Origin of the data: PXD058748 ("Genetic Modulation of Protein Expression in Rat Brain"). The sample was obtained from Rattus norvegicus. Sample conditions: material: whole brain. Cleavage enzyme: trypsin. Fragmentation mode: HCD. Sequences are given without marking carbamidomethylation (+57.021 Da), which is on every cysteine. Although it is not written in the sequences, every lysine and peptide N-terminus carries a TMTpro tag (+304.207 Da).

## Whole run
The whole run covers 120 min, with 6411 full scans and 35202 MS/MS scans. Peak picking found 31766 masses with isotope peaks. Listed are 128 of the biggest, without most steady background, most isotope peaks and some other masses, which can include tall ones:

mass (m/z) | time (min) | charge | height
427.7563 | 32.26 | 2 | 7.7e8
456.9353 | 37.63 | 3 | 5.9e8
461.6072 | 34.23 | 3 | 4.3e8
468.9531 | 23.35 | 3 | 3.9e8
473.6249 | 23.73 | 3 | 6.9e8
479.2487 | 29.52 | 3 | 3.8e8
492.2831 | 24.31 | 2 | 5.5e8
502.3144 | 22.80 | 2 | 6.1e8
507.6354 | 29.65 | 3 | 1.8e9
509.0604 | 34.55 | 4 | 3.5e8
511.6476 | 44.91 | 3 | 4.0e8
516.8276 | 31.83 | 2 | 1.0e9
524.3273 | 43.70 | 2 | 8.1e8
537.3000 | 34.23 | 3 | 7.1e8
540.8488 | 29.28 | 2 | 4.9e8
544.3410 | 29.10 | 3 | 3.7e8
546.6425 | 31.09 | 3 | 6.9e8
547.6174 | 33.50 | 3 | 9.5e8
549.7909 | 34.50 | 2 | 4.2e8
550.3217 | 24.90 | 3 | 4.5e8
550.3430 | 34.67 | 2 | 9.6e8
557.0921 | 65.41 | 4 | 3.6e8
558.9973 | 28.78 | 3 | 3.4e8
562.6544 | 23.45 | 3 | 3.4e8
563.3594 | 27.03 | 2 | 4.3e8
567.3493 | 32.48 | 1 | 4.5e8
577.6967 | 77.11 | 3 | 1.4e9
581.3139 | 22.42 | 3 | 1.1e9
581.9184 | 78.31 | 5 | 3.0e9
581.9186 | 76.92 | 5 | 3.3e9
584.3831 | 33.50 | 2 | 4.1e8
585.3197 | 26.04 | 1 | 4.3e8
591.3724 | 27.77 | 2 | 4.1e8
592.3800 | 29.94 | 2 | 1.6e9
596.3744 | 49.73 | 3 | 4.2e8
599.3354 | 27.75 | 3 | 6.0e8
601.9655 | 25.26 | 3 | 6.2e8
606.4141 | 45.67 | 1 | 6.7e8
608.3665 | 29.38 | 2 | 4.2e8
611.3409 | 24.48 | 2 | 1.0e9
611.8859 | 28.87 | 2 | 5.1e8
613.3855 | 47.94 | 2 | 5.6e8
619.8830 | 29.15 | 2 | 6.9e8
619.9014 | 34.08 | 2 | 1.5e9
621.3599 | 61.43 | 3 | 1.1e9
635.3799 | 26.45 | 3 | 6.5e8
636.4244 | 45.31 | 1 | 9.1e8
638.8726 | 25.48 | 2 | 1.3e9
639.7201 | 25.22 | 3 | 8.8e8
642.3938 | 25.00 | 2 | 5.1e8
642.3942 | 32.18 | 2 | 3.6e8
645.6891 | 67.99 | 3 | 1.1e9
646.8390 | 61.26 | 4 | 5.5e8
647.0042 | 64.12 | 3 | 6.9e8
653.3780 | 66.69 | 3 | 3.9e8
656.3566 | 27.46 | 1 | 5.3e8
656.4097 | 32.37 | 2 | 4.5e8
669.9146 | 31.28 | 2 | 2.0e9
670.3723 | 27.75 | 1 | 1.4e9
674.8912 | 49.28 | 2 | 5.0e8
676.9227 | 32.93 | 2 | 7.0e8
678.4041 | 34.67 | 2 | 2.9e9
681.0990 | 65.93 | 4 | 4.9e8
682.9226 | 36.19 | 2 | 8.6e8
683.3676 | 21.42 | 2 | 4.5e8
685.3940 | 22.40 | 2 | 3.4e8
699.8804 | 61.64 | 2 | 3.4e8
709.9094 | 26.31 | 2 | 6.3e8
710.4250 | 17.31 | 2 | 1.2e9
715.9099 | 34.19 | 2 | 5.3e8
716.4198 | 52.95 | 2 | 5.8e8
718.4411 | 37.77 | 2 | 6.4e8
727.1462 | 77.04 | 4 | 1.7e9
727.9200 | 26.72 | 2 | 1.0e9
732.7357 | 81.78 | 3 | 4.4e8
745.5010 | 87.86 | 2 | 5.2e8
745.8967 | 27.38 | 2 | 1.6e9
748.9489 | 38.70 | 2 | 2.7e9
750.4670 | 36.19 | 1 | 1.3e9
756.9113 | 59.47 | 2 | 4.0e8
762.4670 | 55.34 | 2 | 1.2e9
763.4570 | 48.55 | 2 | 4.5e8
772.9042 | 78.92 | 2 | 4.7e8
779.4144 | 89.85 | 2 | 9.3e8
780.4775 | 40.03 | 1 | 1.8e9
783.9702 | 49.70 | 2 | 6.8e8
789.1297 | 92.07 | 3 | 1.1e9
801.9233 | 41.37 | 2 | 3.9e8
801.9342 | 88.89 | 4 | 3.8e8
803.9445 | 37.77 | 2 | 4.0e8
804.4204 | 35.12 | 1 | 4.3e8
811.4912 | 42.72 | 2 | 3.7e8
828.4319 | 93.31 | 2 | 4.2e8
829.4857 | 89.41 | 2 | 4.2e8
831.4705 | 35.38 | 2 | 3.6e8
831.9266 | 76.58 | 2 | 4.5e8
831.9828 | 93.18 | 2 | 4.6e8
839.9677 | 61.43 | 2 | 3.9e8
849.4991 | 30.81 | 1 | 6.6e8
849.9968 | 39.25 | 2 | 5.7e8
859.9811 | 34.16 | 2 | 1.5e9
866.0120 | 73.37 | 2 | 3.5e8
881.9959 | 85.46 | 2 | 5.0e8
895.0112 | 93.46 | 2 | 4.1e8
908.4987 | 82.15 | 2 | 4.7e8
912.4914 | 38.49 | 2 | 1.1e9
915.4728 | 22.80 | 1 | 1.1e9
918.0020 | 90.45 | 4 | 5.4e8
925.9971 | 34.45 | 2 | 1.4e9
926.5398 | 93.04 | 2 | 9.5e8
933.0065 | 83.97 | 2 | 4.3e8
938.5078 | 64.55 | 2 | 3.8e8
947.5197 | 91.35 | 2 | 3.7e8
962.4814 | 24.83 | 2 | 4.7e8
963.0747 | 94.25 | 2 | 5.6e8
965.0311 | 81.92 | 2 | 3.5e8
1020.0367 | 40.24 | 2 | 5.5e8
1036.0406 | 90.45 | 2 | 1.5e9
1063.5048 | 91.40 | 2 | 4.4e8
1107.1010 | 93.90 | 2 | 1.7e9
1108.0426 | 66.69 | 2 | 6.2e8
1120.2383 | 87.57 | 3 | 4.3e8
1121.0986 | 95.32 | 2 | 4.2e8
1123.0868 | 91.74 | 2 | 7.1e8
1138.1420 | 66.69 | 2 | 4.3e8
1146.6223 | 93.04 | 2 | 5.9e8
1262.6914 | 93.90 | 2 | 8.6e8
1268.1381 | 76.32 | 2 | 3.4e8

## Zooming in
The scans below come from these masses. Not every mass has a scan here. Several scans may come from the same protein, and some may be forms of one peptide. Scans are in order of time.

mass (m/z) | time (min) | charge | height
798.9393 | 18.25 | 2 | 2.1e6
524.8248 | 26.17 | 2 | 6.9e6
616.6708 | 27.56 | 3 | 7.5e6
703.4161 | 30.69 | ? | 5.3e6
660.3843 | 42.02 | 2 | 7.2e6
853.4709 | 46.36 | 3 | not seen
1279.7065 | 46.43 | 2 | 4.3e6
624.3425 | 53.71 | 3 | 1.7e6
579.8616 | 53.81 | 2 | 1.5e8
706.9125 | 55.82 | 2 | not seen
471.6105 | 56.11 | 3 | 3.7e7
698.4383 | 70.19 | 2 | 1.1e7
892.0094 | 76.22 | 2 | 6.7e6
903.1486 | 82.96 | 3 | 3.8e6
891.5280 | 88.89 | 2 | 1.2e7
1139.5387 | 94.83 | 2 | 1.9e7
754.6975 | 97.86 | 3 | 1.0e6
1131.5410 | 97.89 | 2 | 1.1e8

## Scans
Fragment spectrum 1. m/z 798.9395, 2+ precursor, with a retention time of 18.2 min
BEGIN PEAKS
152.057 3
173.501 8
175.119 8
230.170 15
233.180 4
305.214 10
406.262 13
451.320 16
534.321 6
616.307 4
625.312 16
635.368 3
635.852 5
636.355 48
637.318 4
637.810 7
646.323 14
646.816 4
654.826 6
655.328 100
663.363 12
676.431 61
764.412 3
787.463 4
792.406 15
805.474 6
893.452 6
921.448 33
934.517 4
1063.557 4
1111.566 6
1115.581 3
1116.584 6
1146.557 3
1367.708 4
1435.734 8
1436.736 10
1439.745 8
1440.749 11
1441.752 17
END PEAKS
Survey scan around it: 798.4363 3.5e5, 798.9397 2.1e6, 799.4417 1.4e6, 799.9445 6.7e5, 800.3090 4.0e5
Peak labels: 451.320: y1 +K, 676.431: y3 +PQ, 805.474: y4 +E, 934.517: y5 +E, 1063.557: y6 +E, 406.262: b1 +T, 534.321: b2 +Q, 663.363: b3 +E, 792.406: b4 +E, 921.448: b5 +E, 1146.557: b7 +PQ, 787.463: y4-H2O, 635.368: a3, 764.412: a4, 893.452: a5, 305.214: intact tag
Proposed peptide: TQEEEPQK
Estimated confidence: confident, 99%
Protein: Intersectin 2 (Itsn2, A0A8I6A8K6)

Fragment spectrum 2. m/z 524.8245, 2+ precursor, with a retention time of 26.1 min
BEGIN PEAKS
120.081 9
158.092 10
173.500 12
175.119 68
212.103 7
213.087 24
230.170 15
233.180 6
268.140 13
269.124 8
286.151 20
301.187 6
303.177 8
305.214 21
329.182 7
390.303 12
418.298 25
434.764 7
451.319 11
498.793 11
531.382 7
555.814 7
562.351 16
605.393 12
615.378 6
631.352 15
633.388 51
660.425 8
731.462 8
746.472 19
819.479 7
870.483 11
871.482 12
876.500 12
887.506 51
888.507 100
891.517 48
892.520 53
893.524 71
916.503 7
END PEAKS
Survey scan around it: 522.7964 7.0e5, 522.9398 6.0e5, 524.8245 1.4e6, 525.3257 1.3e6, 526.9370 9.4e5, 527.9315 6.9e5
Peak labels: 175.119: y1 +R, 303.177: y2 +Q, 631.352: y6, 418.298: b1 +I, 562.351: b3 +GS, 633.388: b4 +A, 746.472: b5 +I, 158.092: y1-NH3, 286.151: y2-NH3, 615.378: b4-H2O, 390.303: a1, 605.393: a4, 329.182: int(GSAI), 305.214: intact tag
Proposed peptide: IGSAIQR
Estimated confidence: confident, 99%
Protein: Protein cereblon (Crbn, Q56AP7)

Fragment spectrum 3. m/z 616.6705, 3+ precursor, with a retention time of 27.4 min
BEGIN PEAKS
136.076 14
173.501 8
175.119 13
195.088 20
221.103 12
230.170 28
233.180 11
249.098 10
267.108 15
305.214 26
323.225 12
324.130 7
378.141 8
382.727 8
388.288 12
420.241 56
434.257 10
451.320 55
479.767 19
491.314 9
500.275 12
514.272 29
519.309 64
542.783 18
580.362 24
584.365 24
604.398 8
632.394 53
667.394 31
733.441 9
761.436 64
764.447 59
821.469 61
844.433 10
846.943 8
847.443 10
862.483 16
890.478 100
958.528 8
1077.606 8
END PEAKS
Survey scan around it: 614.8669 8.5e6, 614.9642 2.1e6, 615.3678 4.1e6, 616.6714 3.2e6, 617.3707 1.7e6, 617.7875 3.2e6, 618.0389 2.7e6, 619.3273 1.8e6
Peak labels: 451.320: y1 +K, 580.362: y2 +E, 667.394: y3 +S, 764.447: y4 +P, 382.727: y4(2+), 821.469: y5 +G, 958.528: y6 +H, 479.767: y6(2+), 420.241: b1 +D, 519.309: b2 +V, 632.394: b3 +I, 761.436: b4 +E, 890.478: b5 +E, 514.272: b6(2+) +H, 542.783: b7(2+) +G, 491.314: a2, 604.398: a3, 733.441: a4, 862.483: a5, 195.088: int(HG), 249.098: int(EH-H2O), 267.108: int(EH), 324.130: int(EHG), 305.214: intact tag
Proposed peptide: DVIEEHGPSEK
Estimated confidence: confident, 99%
Protein: RNA-binding protein FXR1 (Fxr1, A0A8I6AM03)

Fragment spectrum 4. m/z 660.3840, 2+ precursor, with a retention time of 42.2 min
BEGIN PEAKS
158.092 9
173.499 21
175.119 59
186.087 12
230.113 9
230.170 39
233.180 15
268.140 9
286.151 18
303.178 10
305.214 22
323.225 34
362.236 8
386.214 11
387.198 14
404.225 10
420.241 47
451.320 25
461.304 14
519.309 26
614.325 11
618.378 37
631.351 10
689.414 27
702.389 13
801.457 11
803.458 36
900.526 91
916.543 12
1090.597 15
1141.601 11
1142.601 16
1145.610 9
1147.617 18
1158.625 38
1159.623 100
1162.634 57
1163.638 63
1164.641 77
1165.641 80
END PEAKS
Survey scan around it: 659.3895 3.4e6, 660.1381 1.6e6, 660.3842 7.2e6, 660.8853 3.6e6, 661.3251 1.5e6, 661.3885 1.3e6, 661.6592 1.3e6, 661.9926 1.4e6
Peak labels: 175.119: y1 +R, 303.178: y2 +Q, 404.225: y3 +T, 631.351: y5 +NL, 702.389: y6 +A, 801.457: y7 +V, 900.526: y8 +V, 420.241: b1 +D, 519.309: b2 +V, 618.378: b3 +V, 689.414: b4 +A, 803.458: b5 +N, 916.543: b6 +L, 158.092: y1-NH3, 286.151: y2-NH3, 386.214: y3-H2O, 387.198: y3-NH3, 614.325: y5-NH3, 305.214: intact tag
Proposed peptide: DVVANLTQR
Estimated confidence: confident, 99%
Protein: Rho guanine nucleotide exchange factor 11 (Arhgef11, Q9ES67)

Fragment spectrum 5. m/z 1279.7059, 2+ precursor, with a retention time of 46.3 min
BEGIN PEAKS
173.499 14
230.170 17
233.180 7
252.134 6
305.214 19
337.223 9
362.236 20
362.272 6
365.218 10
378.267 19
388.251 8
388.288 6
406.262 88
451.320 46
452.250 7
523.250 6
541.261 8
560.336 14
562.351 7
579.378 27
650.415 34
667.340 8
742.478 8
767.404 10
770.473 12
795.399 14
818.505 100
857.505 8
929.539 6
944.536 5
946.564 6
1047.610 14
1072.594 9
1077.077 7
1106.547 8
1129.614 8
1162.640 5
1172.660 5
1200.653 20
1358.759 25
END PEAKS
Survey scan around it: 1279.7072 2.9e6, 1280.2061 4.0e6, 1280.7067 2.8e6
Peak labels: 451.320: y1 +K, 579.378: y2 +Q, 650.415: y3 +A, 818.505: y5 +PA, 946.564: y6 +Q, 1047.610: y7 +T, 1162.640: y8 +D, 1358.759: y10 +PV, 1077.077: y19(2+), 406.262: b1 +T, 560.336: b3 +PG, 770.473: b5 +PL, 857.505: b6 +S, 944.536: b7 +S, 1072.594: b8 +Q, 1129.614: b9 +G, 1200.653: b10 +A, 562.351: y2-NH3, 929.539: y6-NH3, 378.267: a1, 742.478: a5, 1172.660: a10, 252.134: int(PGP), 365.218: int(PGPL), 452.250: int(PGPLS), 541.261: int(PVDTQ), 305.214: intact tag
Proposed peptide: TPGPLSSQGAPVDTQPAAQK
Estimated confidence: confident, 99%
Protein: Synaptojanin-1 (Synj1, Q62910)

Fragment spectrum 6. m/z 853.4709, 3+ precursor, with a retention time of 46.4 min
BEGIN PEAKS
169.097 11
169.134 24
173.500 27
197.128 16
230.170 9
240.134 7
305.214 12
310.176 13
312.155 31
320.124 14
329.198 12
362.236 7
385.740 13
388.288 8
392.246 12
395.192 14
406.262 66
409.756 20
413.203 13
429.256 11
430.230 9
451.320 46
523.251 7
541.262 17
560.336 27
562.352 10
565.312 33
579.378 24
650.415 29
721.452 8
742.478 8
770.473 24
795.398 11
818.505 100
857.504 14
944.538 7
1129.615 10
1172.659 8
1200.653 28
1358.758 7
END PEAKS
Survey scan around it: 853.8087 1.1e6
Same neutral mass as scan 5, in a different charge state and at about the same time. The peaks in common include that scan's b7, b9, b10, y1, y2, y3, y5 and y10.
Peak labels: 451.320: y1 +K, 579.378: y2 +Q, 650.415: y3 +A, 721.452: y4 +A, 818.505: y5 +P, 409.756: y5(2+), 1358.758: y10, 406.262: b1 +T, 560.336: b3 +PG, 770.473: b5 +PL, 857.504: b6 +S, 944.538: b7 +S, 1129.615: b9 +QG, 1200.653: b10 +A, 562.352: y2-NH3, 742.478: a5, 1172.659: a10, 169.097: int(AP), 169.134: int(PV-CO), 197.128: int(PV), 240.134: int(PAA), 312.155: int(PVD), 413.203: int(PVDT), 541.262: int(PVDTQ), 305.214: intact tag
Proposed peptide: TPGPLSSQGAPVDTQPAAQK
Estimated confidence: confident, 99%
Protein: Synaptojanin-1 (Synj1, Q62910)

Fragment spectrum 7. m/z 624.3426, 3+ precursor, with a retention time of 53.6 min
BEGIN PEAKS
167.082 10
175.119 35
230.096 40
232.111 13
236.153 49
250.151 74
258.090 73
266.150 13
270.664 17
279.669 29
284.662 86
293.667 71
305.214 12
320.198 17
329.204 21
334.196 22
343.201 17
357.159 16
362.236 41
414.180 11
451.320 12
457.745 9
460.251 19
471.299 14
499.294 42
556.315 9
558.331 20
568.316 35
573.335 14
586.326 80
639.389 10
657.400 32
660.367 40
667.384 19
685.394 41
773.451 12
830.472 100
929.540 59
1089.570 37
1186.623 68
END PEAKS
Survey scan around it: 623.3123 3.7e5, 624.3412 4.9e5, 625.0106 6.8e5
Peak labels: 175.119: y1 +R, 460.251: y4 +GVE, 573.335: y5 +I, 660.367: y6 +S, 773.451: y7 +L, 830.472: y8 +G, 929.540: y9 +V, 1089.570: y10 +C, 1186.623: y11 +P, 362.236: b1 +G, 499.294: b2 +H, 250.151: b2(2+), 586.326: b3 +S, 293.667: b3(2+), 685.394: b4 +V, 343.201: b4(2+), 568.316: b3-H2O, 284.662: b3-H2O(2+), 667.384: b4-H2O, 334.196: b4-H2O(2+), 471.299: a2, 558.331: a3, 657.400: a4, 230.096: int(PC-CO), 258.090: int(PC), 357.159: int(VPC), 414.180: int(PCVG), 305.214: intact tag
Proposed peptide: GHSVPCVGLSIGVER
Estimated confidence: confident, 99%
Protein: histidine--tRNA ligase (Hars2, F1M9C9)

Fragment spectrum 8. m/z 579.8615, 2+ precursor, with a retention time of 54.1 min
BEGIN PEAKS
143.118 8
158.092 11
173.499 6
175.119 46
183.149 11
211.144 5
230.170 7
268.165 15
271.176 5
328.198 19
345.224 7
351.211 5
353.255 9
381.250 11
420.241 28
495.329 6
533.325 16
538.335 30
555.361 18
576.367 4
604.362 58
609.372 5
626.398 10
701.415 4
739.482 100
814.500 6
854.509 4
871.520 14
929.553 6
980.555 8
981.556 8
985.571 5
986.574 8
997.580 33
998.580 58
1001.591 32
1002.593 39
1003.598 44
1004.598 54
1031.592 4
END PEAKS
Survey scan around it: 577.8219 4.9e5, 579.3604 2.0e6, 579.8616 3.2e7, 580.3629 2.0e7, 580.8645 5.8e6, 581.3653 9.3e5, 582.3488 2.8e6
Peak labels: 175.119: y1 +R, 345.224: y3 +GI, 555.361: y5 +PI, 626.398: y6 +A, 739.482: y7 +L, 420.241: b1 +D, 533.325: b2 +L, 604.362: b3 +A, 701.415: b4 +P, 814.500: b5 +I, 871.520: b6 +G, 158.092: y1-NH3, 271.176: y2-NH3, 328.198: y3-NH3, 538.335: y5-NH3, 609.372: y6-NH3, 576.367: a3, 183.149: int(PI-CO), 211.144: int(PI), 268.165: int(PIG), 381.250: int(PIGI)
Proposed peptide: DLAPIGIR
Estimated confidence: confident, 99%
Protein: 3-hydroxyacyl-CoA dehydrogenase type-2 (Hsd17b10, O70351)

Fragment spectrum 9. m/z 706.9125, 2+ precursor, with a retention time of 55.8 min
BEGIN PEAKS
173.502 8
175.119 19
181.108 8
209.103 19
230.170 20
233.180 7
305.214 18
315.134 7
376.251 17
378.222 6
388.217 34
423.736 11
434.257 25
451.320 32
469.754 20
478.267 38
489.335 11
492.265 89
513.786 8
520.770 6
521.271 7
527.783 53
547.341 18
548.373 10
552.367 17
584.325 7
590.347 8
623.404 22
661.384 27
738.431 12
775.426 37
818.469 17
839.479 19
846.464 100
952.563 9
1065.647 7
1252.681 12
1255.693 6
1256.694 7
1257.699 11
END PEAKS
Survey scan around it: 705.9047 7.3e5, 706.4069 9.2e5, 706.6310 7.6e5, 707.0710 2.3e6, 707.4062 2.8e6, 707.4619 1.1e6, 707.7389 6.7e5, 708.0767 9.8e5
Peak labels: 175.119: y1 +R, 305.214: intact tag
Proposed peptide: VENILLHDR
Estimated confidence: tentative, 60%
Protein: AP2-associated protein kinase 1 (Aak1, P0C1X8), if the peptide is right

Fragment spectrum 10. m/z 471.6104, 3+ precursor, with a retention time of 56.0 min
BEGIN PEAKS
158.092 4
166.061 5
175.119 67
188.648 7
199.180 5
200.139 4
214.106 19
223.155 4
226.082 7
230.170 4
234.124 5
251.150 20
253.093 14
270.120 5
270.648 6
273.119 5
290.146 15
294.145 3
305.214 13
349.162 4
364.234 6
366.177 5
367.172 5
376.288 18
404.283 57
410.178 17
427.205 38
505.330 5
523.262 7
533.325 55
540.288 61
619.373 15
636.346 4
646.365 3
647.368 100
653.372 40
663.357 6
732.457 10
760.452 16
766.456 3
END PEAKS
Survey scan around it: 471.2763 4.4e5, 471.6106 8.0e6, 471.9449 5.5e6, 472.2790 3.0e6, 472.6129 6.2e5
Peak labels: 175.119: y1 +R, 290.146: y2 +D, 427.205: y3 +H, 214.106: y3(2+), 540.288: y4 +L, 270.648: y4(2+), 653.372: y5 +L, 766.456: y6 +I, 404.283: b1 +V, 533.325: b2 +E, 647.368: b3 +N, 760.452: b4 +I, 158.092: y1-NH3, 273.119: y2-NH3, 410.178: y3-NH3, 523.262: y4-NH3, 636.346: y5-NH3, 376.288: a1, 505.330: a2, 619.373: a3, 732.457: a4, 223.155: int(LH-CO), 251.150: int(LH), 253.093: int(HD), 364.234: int(LLH), 366.177: int(LHD), 305.214: intact tag
Proposed peptide: VENILLHDR
Estimated confidence: confident, 99%
Protein: AP2-associated protein kinase 1 (Aak1, P0C1X8)

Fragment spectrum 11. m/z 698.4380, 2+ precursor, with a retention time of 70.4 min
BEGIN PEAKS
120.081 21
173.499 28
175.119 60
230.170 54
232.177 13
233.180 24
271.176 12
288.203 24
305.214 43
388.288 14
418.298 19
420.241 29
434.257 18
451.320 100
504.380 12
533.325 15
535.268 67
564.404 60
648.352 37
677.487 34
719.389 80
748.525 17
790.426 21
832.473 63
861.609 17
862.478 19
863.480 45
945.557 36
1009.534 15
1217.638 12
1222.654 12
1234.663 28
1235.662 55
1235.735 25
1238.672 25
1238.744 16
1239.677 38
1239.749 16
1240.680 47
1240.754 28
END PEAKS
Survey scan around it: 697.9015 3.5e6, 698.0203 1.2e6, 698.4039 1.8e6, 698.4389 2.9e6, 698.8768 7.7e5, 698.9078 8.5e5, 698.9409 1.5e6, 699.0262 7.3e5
Peak labels: 451.320: y1 +K, 564.404: y2 +L, 677.487: y3 +L, 748.525: y4 +A, 861.609: y5 +I, 420.241: b1 +D, 535.268: b2 +D, 648.352: b3 +I, 719.389: b4 +A, 832.473: b5 +L, 945.557: b6 +L, 305.214: intact tag
Proposed peptide: DDIALLK
Estimated confidence: fairly confident, 90%
Other possibilities: DDLALLK (doubtful, 10%)
I/L variants: identical fragment masses.
Protein: Complement C2 (Q7TP05)

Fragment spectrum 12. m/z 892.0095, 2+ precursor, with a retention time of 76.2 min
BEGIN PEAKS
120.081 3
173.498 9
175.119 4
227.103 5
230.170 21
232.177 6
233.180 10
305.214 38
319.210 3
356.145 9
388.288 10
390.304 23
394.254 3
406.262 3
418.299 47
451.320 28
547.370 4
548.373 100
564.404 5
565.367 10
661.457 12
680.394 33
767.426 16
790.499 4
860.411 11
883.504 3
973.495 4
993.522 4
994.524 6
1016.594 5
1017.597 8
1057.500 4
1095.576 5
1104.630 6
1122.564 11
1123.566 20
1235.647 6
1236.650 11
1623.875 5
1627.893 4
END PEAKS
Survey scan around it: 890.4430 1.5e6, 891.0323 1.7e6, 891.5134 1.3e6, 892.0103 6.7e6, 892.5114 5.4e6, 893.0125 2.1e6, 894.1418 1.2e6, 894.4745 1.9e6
Peak labels: 451.320: y1 +K, 548.373: y2 +P, 661.457: y3 +L, 790.499: y4 +E, 1016.594: y6 +PE, 418.299: b1 +I, 565.367: b2 +F, 680.394: b3 +D, 767.426: b4 +S, 993.522: b6 +PE, 1122.564: b7 +E, 1235.647: b8 +L, 390.304: a1, 883.504: prec-NH3(2+), 227.103: int(PE), 356.145: int(PEE), 120.081: immonium F, 305.214: intact tag
Proposed peptide: IFDSPEELPK
Estimated confidence: confident, 99%
Protein: Nucleoporin 214 (Nup214, D4ACK1)

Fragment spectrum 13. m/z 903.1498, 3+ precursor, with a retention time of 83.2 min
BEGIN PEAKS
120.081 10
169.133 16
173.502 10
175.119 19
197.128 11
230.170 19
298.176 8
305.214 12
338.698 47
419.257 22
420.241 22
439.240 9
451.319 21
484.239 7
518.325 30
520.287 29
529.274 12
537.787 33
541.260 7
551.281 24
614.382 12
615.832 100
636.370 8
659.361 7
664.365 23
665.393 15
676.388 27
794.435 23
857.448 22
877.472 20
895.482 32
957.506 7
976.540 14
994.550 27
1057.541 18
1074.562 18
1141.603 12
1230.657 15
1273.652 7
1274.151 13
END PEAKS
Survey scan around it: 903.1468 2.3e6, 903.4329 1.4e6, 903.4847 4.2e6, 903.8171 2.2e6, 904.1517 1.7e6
Peak labels: 175.119: y1 +R, 520.287: y4 +PFT, 676.388: y5 +R, 338.698: y5(2+), 1074.562: y9, 537.787: y9(2+), 1230.657: y11 +GV, 615.832: y11(2+), 857.448: y16(2+), 957.506: y18(2+) +TV, 419.257: b1 +N, 518.325: b2 +V, 665.393: b3 +F, 794.435: b4 +E, 895.482: b5 +T, 994.550: b6 +V, 659.361: y5-NH3, 1057.541: y9-NH3, 529.274: y9-NH3(2+), 877.472: b5-H2O, 976.540: b6-H2O, 169.133: int(VP-CO), 197.128: int(VP), 298.176: int(TVP), 484.239: int(PVTAD), 541.260: int(PVTADG), 120.081: immonium F, 305.214: intact tag
Proposed peptide: NVFETVPVTADGVPVSDRPFTR
Estimated confidence: confident, 99%
Protein: Disco-interacting protein 2 homolog A (Dip2a, F1LZ43)

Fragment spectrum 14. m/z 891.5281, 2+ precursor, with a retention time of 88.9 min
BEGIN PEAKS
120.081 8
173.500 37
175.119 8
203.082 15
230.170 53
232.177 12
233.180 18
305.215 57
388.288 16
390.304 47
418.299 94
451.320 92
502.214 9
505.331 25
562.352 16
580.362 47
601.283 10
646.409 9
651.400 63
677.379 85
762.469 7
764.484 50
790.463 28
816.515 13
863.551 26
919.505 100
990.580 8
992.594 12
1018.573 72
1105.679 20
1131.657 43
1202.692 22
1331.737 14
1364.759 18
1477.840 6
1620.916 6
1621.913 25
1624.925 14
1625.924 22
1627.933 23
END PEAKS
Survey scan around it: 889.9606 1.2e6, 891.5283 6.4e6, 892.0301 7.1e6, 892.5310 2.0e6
Peak labels: 451.320: y1 +K, 580.362: y2 +E, 651.400: y3 +A, 764.484: y4 +L, 863.551: y5 +V, 992.594: y6 +E, 1105.679: y7 +L, 1364.759: y10 +SGD, 418.299: b1 +I, 505.331: b2 +S, 562.352: b3 +G, 677.379: b4 +D, 790.463: b5 +L, 919.505: b6 +E, 1018.573: b7 +V, 1131.657: b8 +L, 1202.692: b9 +A, 1331.737: b10 +E, 390.304: a1, 762.469: a5, 990.580: a7, 305.215: intact tag
Proposed peptide: ISGDLEVLAEK
Estimated confidence: confident, 99%
Protein: Acidic leucine-rich nuclear phosphoprotein 32 family member A (Anp32a, P49911)

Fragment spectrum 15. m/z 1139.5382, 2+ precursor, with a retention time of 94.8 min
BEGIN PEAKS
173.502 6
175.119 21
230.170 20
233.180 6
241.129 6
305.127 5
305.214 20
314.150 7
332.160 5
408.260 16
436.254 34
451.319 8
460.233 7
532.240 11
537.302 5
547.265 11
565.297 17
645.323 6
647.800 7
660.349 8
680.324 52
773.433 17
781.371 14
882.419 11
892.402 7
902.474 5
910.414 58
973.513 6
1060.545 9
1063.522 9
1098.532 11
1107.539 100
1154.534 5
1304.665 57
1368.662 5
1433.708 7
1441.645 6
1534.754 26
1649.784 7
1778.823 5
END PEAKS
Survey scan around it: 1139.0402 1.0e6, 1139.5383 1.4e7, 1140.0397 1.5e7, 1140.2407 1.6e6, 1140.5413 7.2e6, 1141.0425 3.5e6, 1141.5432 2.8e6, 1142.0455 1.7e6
Peak labels: 175.119: y1 +R, 1368.662: y12, 436.254: b1 +M, 565.297: b2 +E, 680.324: b3 +D, 781.371: b4 +T, 910.414: b5 +E, 1154.534: b7 +PF, 1441.645: b10 +SAE, 305.127: y2-NH3, 460.233: y4-CH4SO, 547.265: y5-CH4SO, 660.349: y6-CH4SO, 773.433: y7-CH4SO, 902.474: y8-CH4SO, 973.513: y9-CH4SO, 1060.545: y10-CH4SO, 1304.665: y12-CH4SO, 1433.708: y13-CH4SO, 1534.754: y14-CH4SO, 1649.784: y15-CH4SO, 1778.823: y16-CH4SO, 892.402: b5-H2O, 408.260: a1, 537.302: a2, 882.419: a5, 1107.539: prec-CH4SO(2+), 314.150: int(PFS-H2O), 332.160: int(PFS), 532.240: int(PFSAE), 645.323: int(PFSAEL), 305.214: intact tag
Proposed peptide: MEDTEPFSAELLSAMM(ox)R
Estimated confidence: leaning, 80%
Other possibilities: MEDTEPFSAELLSAM(ox)MR (doubtful, 20%)
The peaks do not settle the modification site.
Protein: Guanine nucleotide-binding protein G(o) subunit alpha (Gnao1, P59215)

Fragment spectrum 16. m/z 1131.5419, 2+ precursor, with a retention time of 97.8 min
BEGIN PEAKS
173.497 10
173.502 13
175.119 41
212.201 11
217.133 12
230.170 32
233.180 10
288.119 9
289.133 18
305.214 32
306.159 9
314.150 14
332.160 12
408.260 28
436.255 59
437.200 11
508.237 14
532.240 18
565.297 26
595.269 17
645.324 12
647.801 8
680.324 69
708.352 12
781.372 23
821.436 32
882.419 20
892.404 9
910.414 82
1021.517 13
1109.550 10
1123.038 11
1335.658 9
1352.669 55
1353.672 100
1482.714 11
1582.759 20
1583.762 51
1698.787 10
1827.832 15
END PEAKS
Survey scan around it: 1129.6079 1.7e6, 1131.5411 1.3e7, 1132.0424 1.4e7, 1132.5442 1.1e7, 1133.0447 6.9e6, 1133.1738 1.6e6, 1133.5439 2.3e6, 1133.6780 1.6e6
Peak labels: 175.119: y1 +R, 306.159: y2 +M, 437.200: y3 +M, 508.237: y4 +A, 595.269: y5 +S, 708.352: y6 +L, 821.436: y7 +L, 1021.517: y9 +AE, 1352.669: y12 +PFS, 1582.759: y14 +TE, 436.255: b1 +M, 565.297: b2 +E, 680.324: b3 +D, 781.372: b4 +T, 910.414: b5 +E, 289.133: y2-NH3, 892.404: b5-H2O, 408.260: a1, 882.419: a5, 1123.038: prec-NH3(2+), 288.119: int(SAE), 314.150: int(PFS-H2O), 332.160: int(PFS), 532.240: int(PFSAE), 645.324: int(PFSAEL), 305.214: intact tag
Proposed peptide: MEDTEPFSAELLSAMMR
Estimated confidence: confident, 99%
Protein: Guanine nucleotide-binding protein G(o) subunit alpha (Gnao1, P59215)

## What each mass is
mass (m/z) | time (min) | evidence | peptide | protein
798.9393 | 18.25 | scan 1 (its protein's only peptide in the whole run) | TQEEEPQK | Itsn2 (rests on one peptide)
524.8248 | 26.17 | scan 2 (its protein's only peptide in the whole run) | IGSAIQR | Crbn (rests on one peptide)
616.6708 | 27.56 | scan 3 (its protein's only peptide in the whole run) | DVIEEHGPSEK | Fxr1 (rests on one peptide)
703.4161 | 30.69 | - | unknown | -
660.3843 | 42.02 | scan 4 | DVVANLTQR | Arhgef11
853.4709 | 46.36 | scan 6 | TPGPLSSQGAPVDTQPAAQK | Synj1
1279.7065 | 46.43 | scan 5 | TPGPLSSQGAPVDTQPAAQK | Synj1
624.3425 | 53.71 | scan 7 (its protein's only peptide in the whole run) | GHSVPCVGLSIGVER | Hars2 (rests on one peptide)
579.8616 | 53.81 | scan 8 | DLAPIGIR | Hsd17b10
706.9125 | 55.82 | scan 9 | VENILLHDR (uncertain) | Aak1, if the peptide is right
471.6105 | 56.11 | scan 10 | VENILLHDR | Aak1
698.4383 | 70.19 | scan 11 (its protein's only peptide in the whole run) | DDIALLK | Complement C2 (Q7TP05) (rests on one peptide)
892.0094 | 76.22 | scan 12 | IFDSPEELPK | Nup214
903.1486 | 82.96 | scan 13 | NVFETVPVTADGVPVSDRPFTR | Dip2a
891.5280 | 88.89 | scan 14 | ISGDLEVLAEK | Anp32a
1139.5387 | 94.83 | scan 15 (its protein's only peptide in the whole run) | MEDTEPFSAELLSAMM(ox)R (site uncertain) | Gnao1 (rests on one peptide)
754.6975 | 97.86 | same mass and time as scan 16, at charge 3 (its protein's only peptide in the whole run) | MEDTEPFSAELLSAMMR | Gnao1 (rests on one peptide)
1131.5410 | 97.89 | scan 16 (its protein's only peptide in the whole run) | MEDTEPFSAELLSAMMR | Gnao1 (rests on one peptide)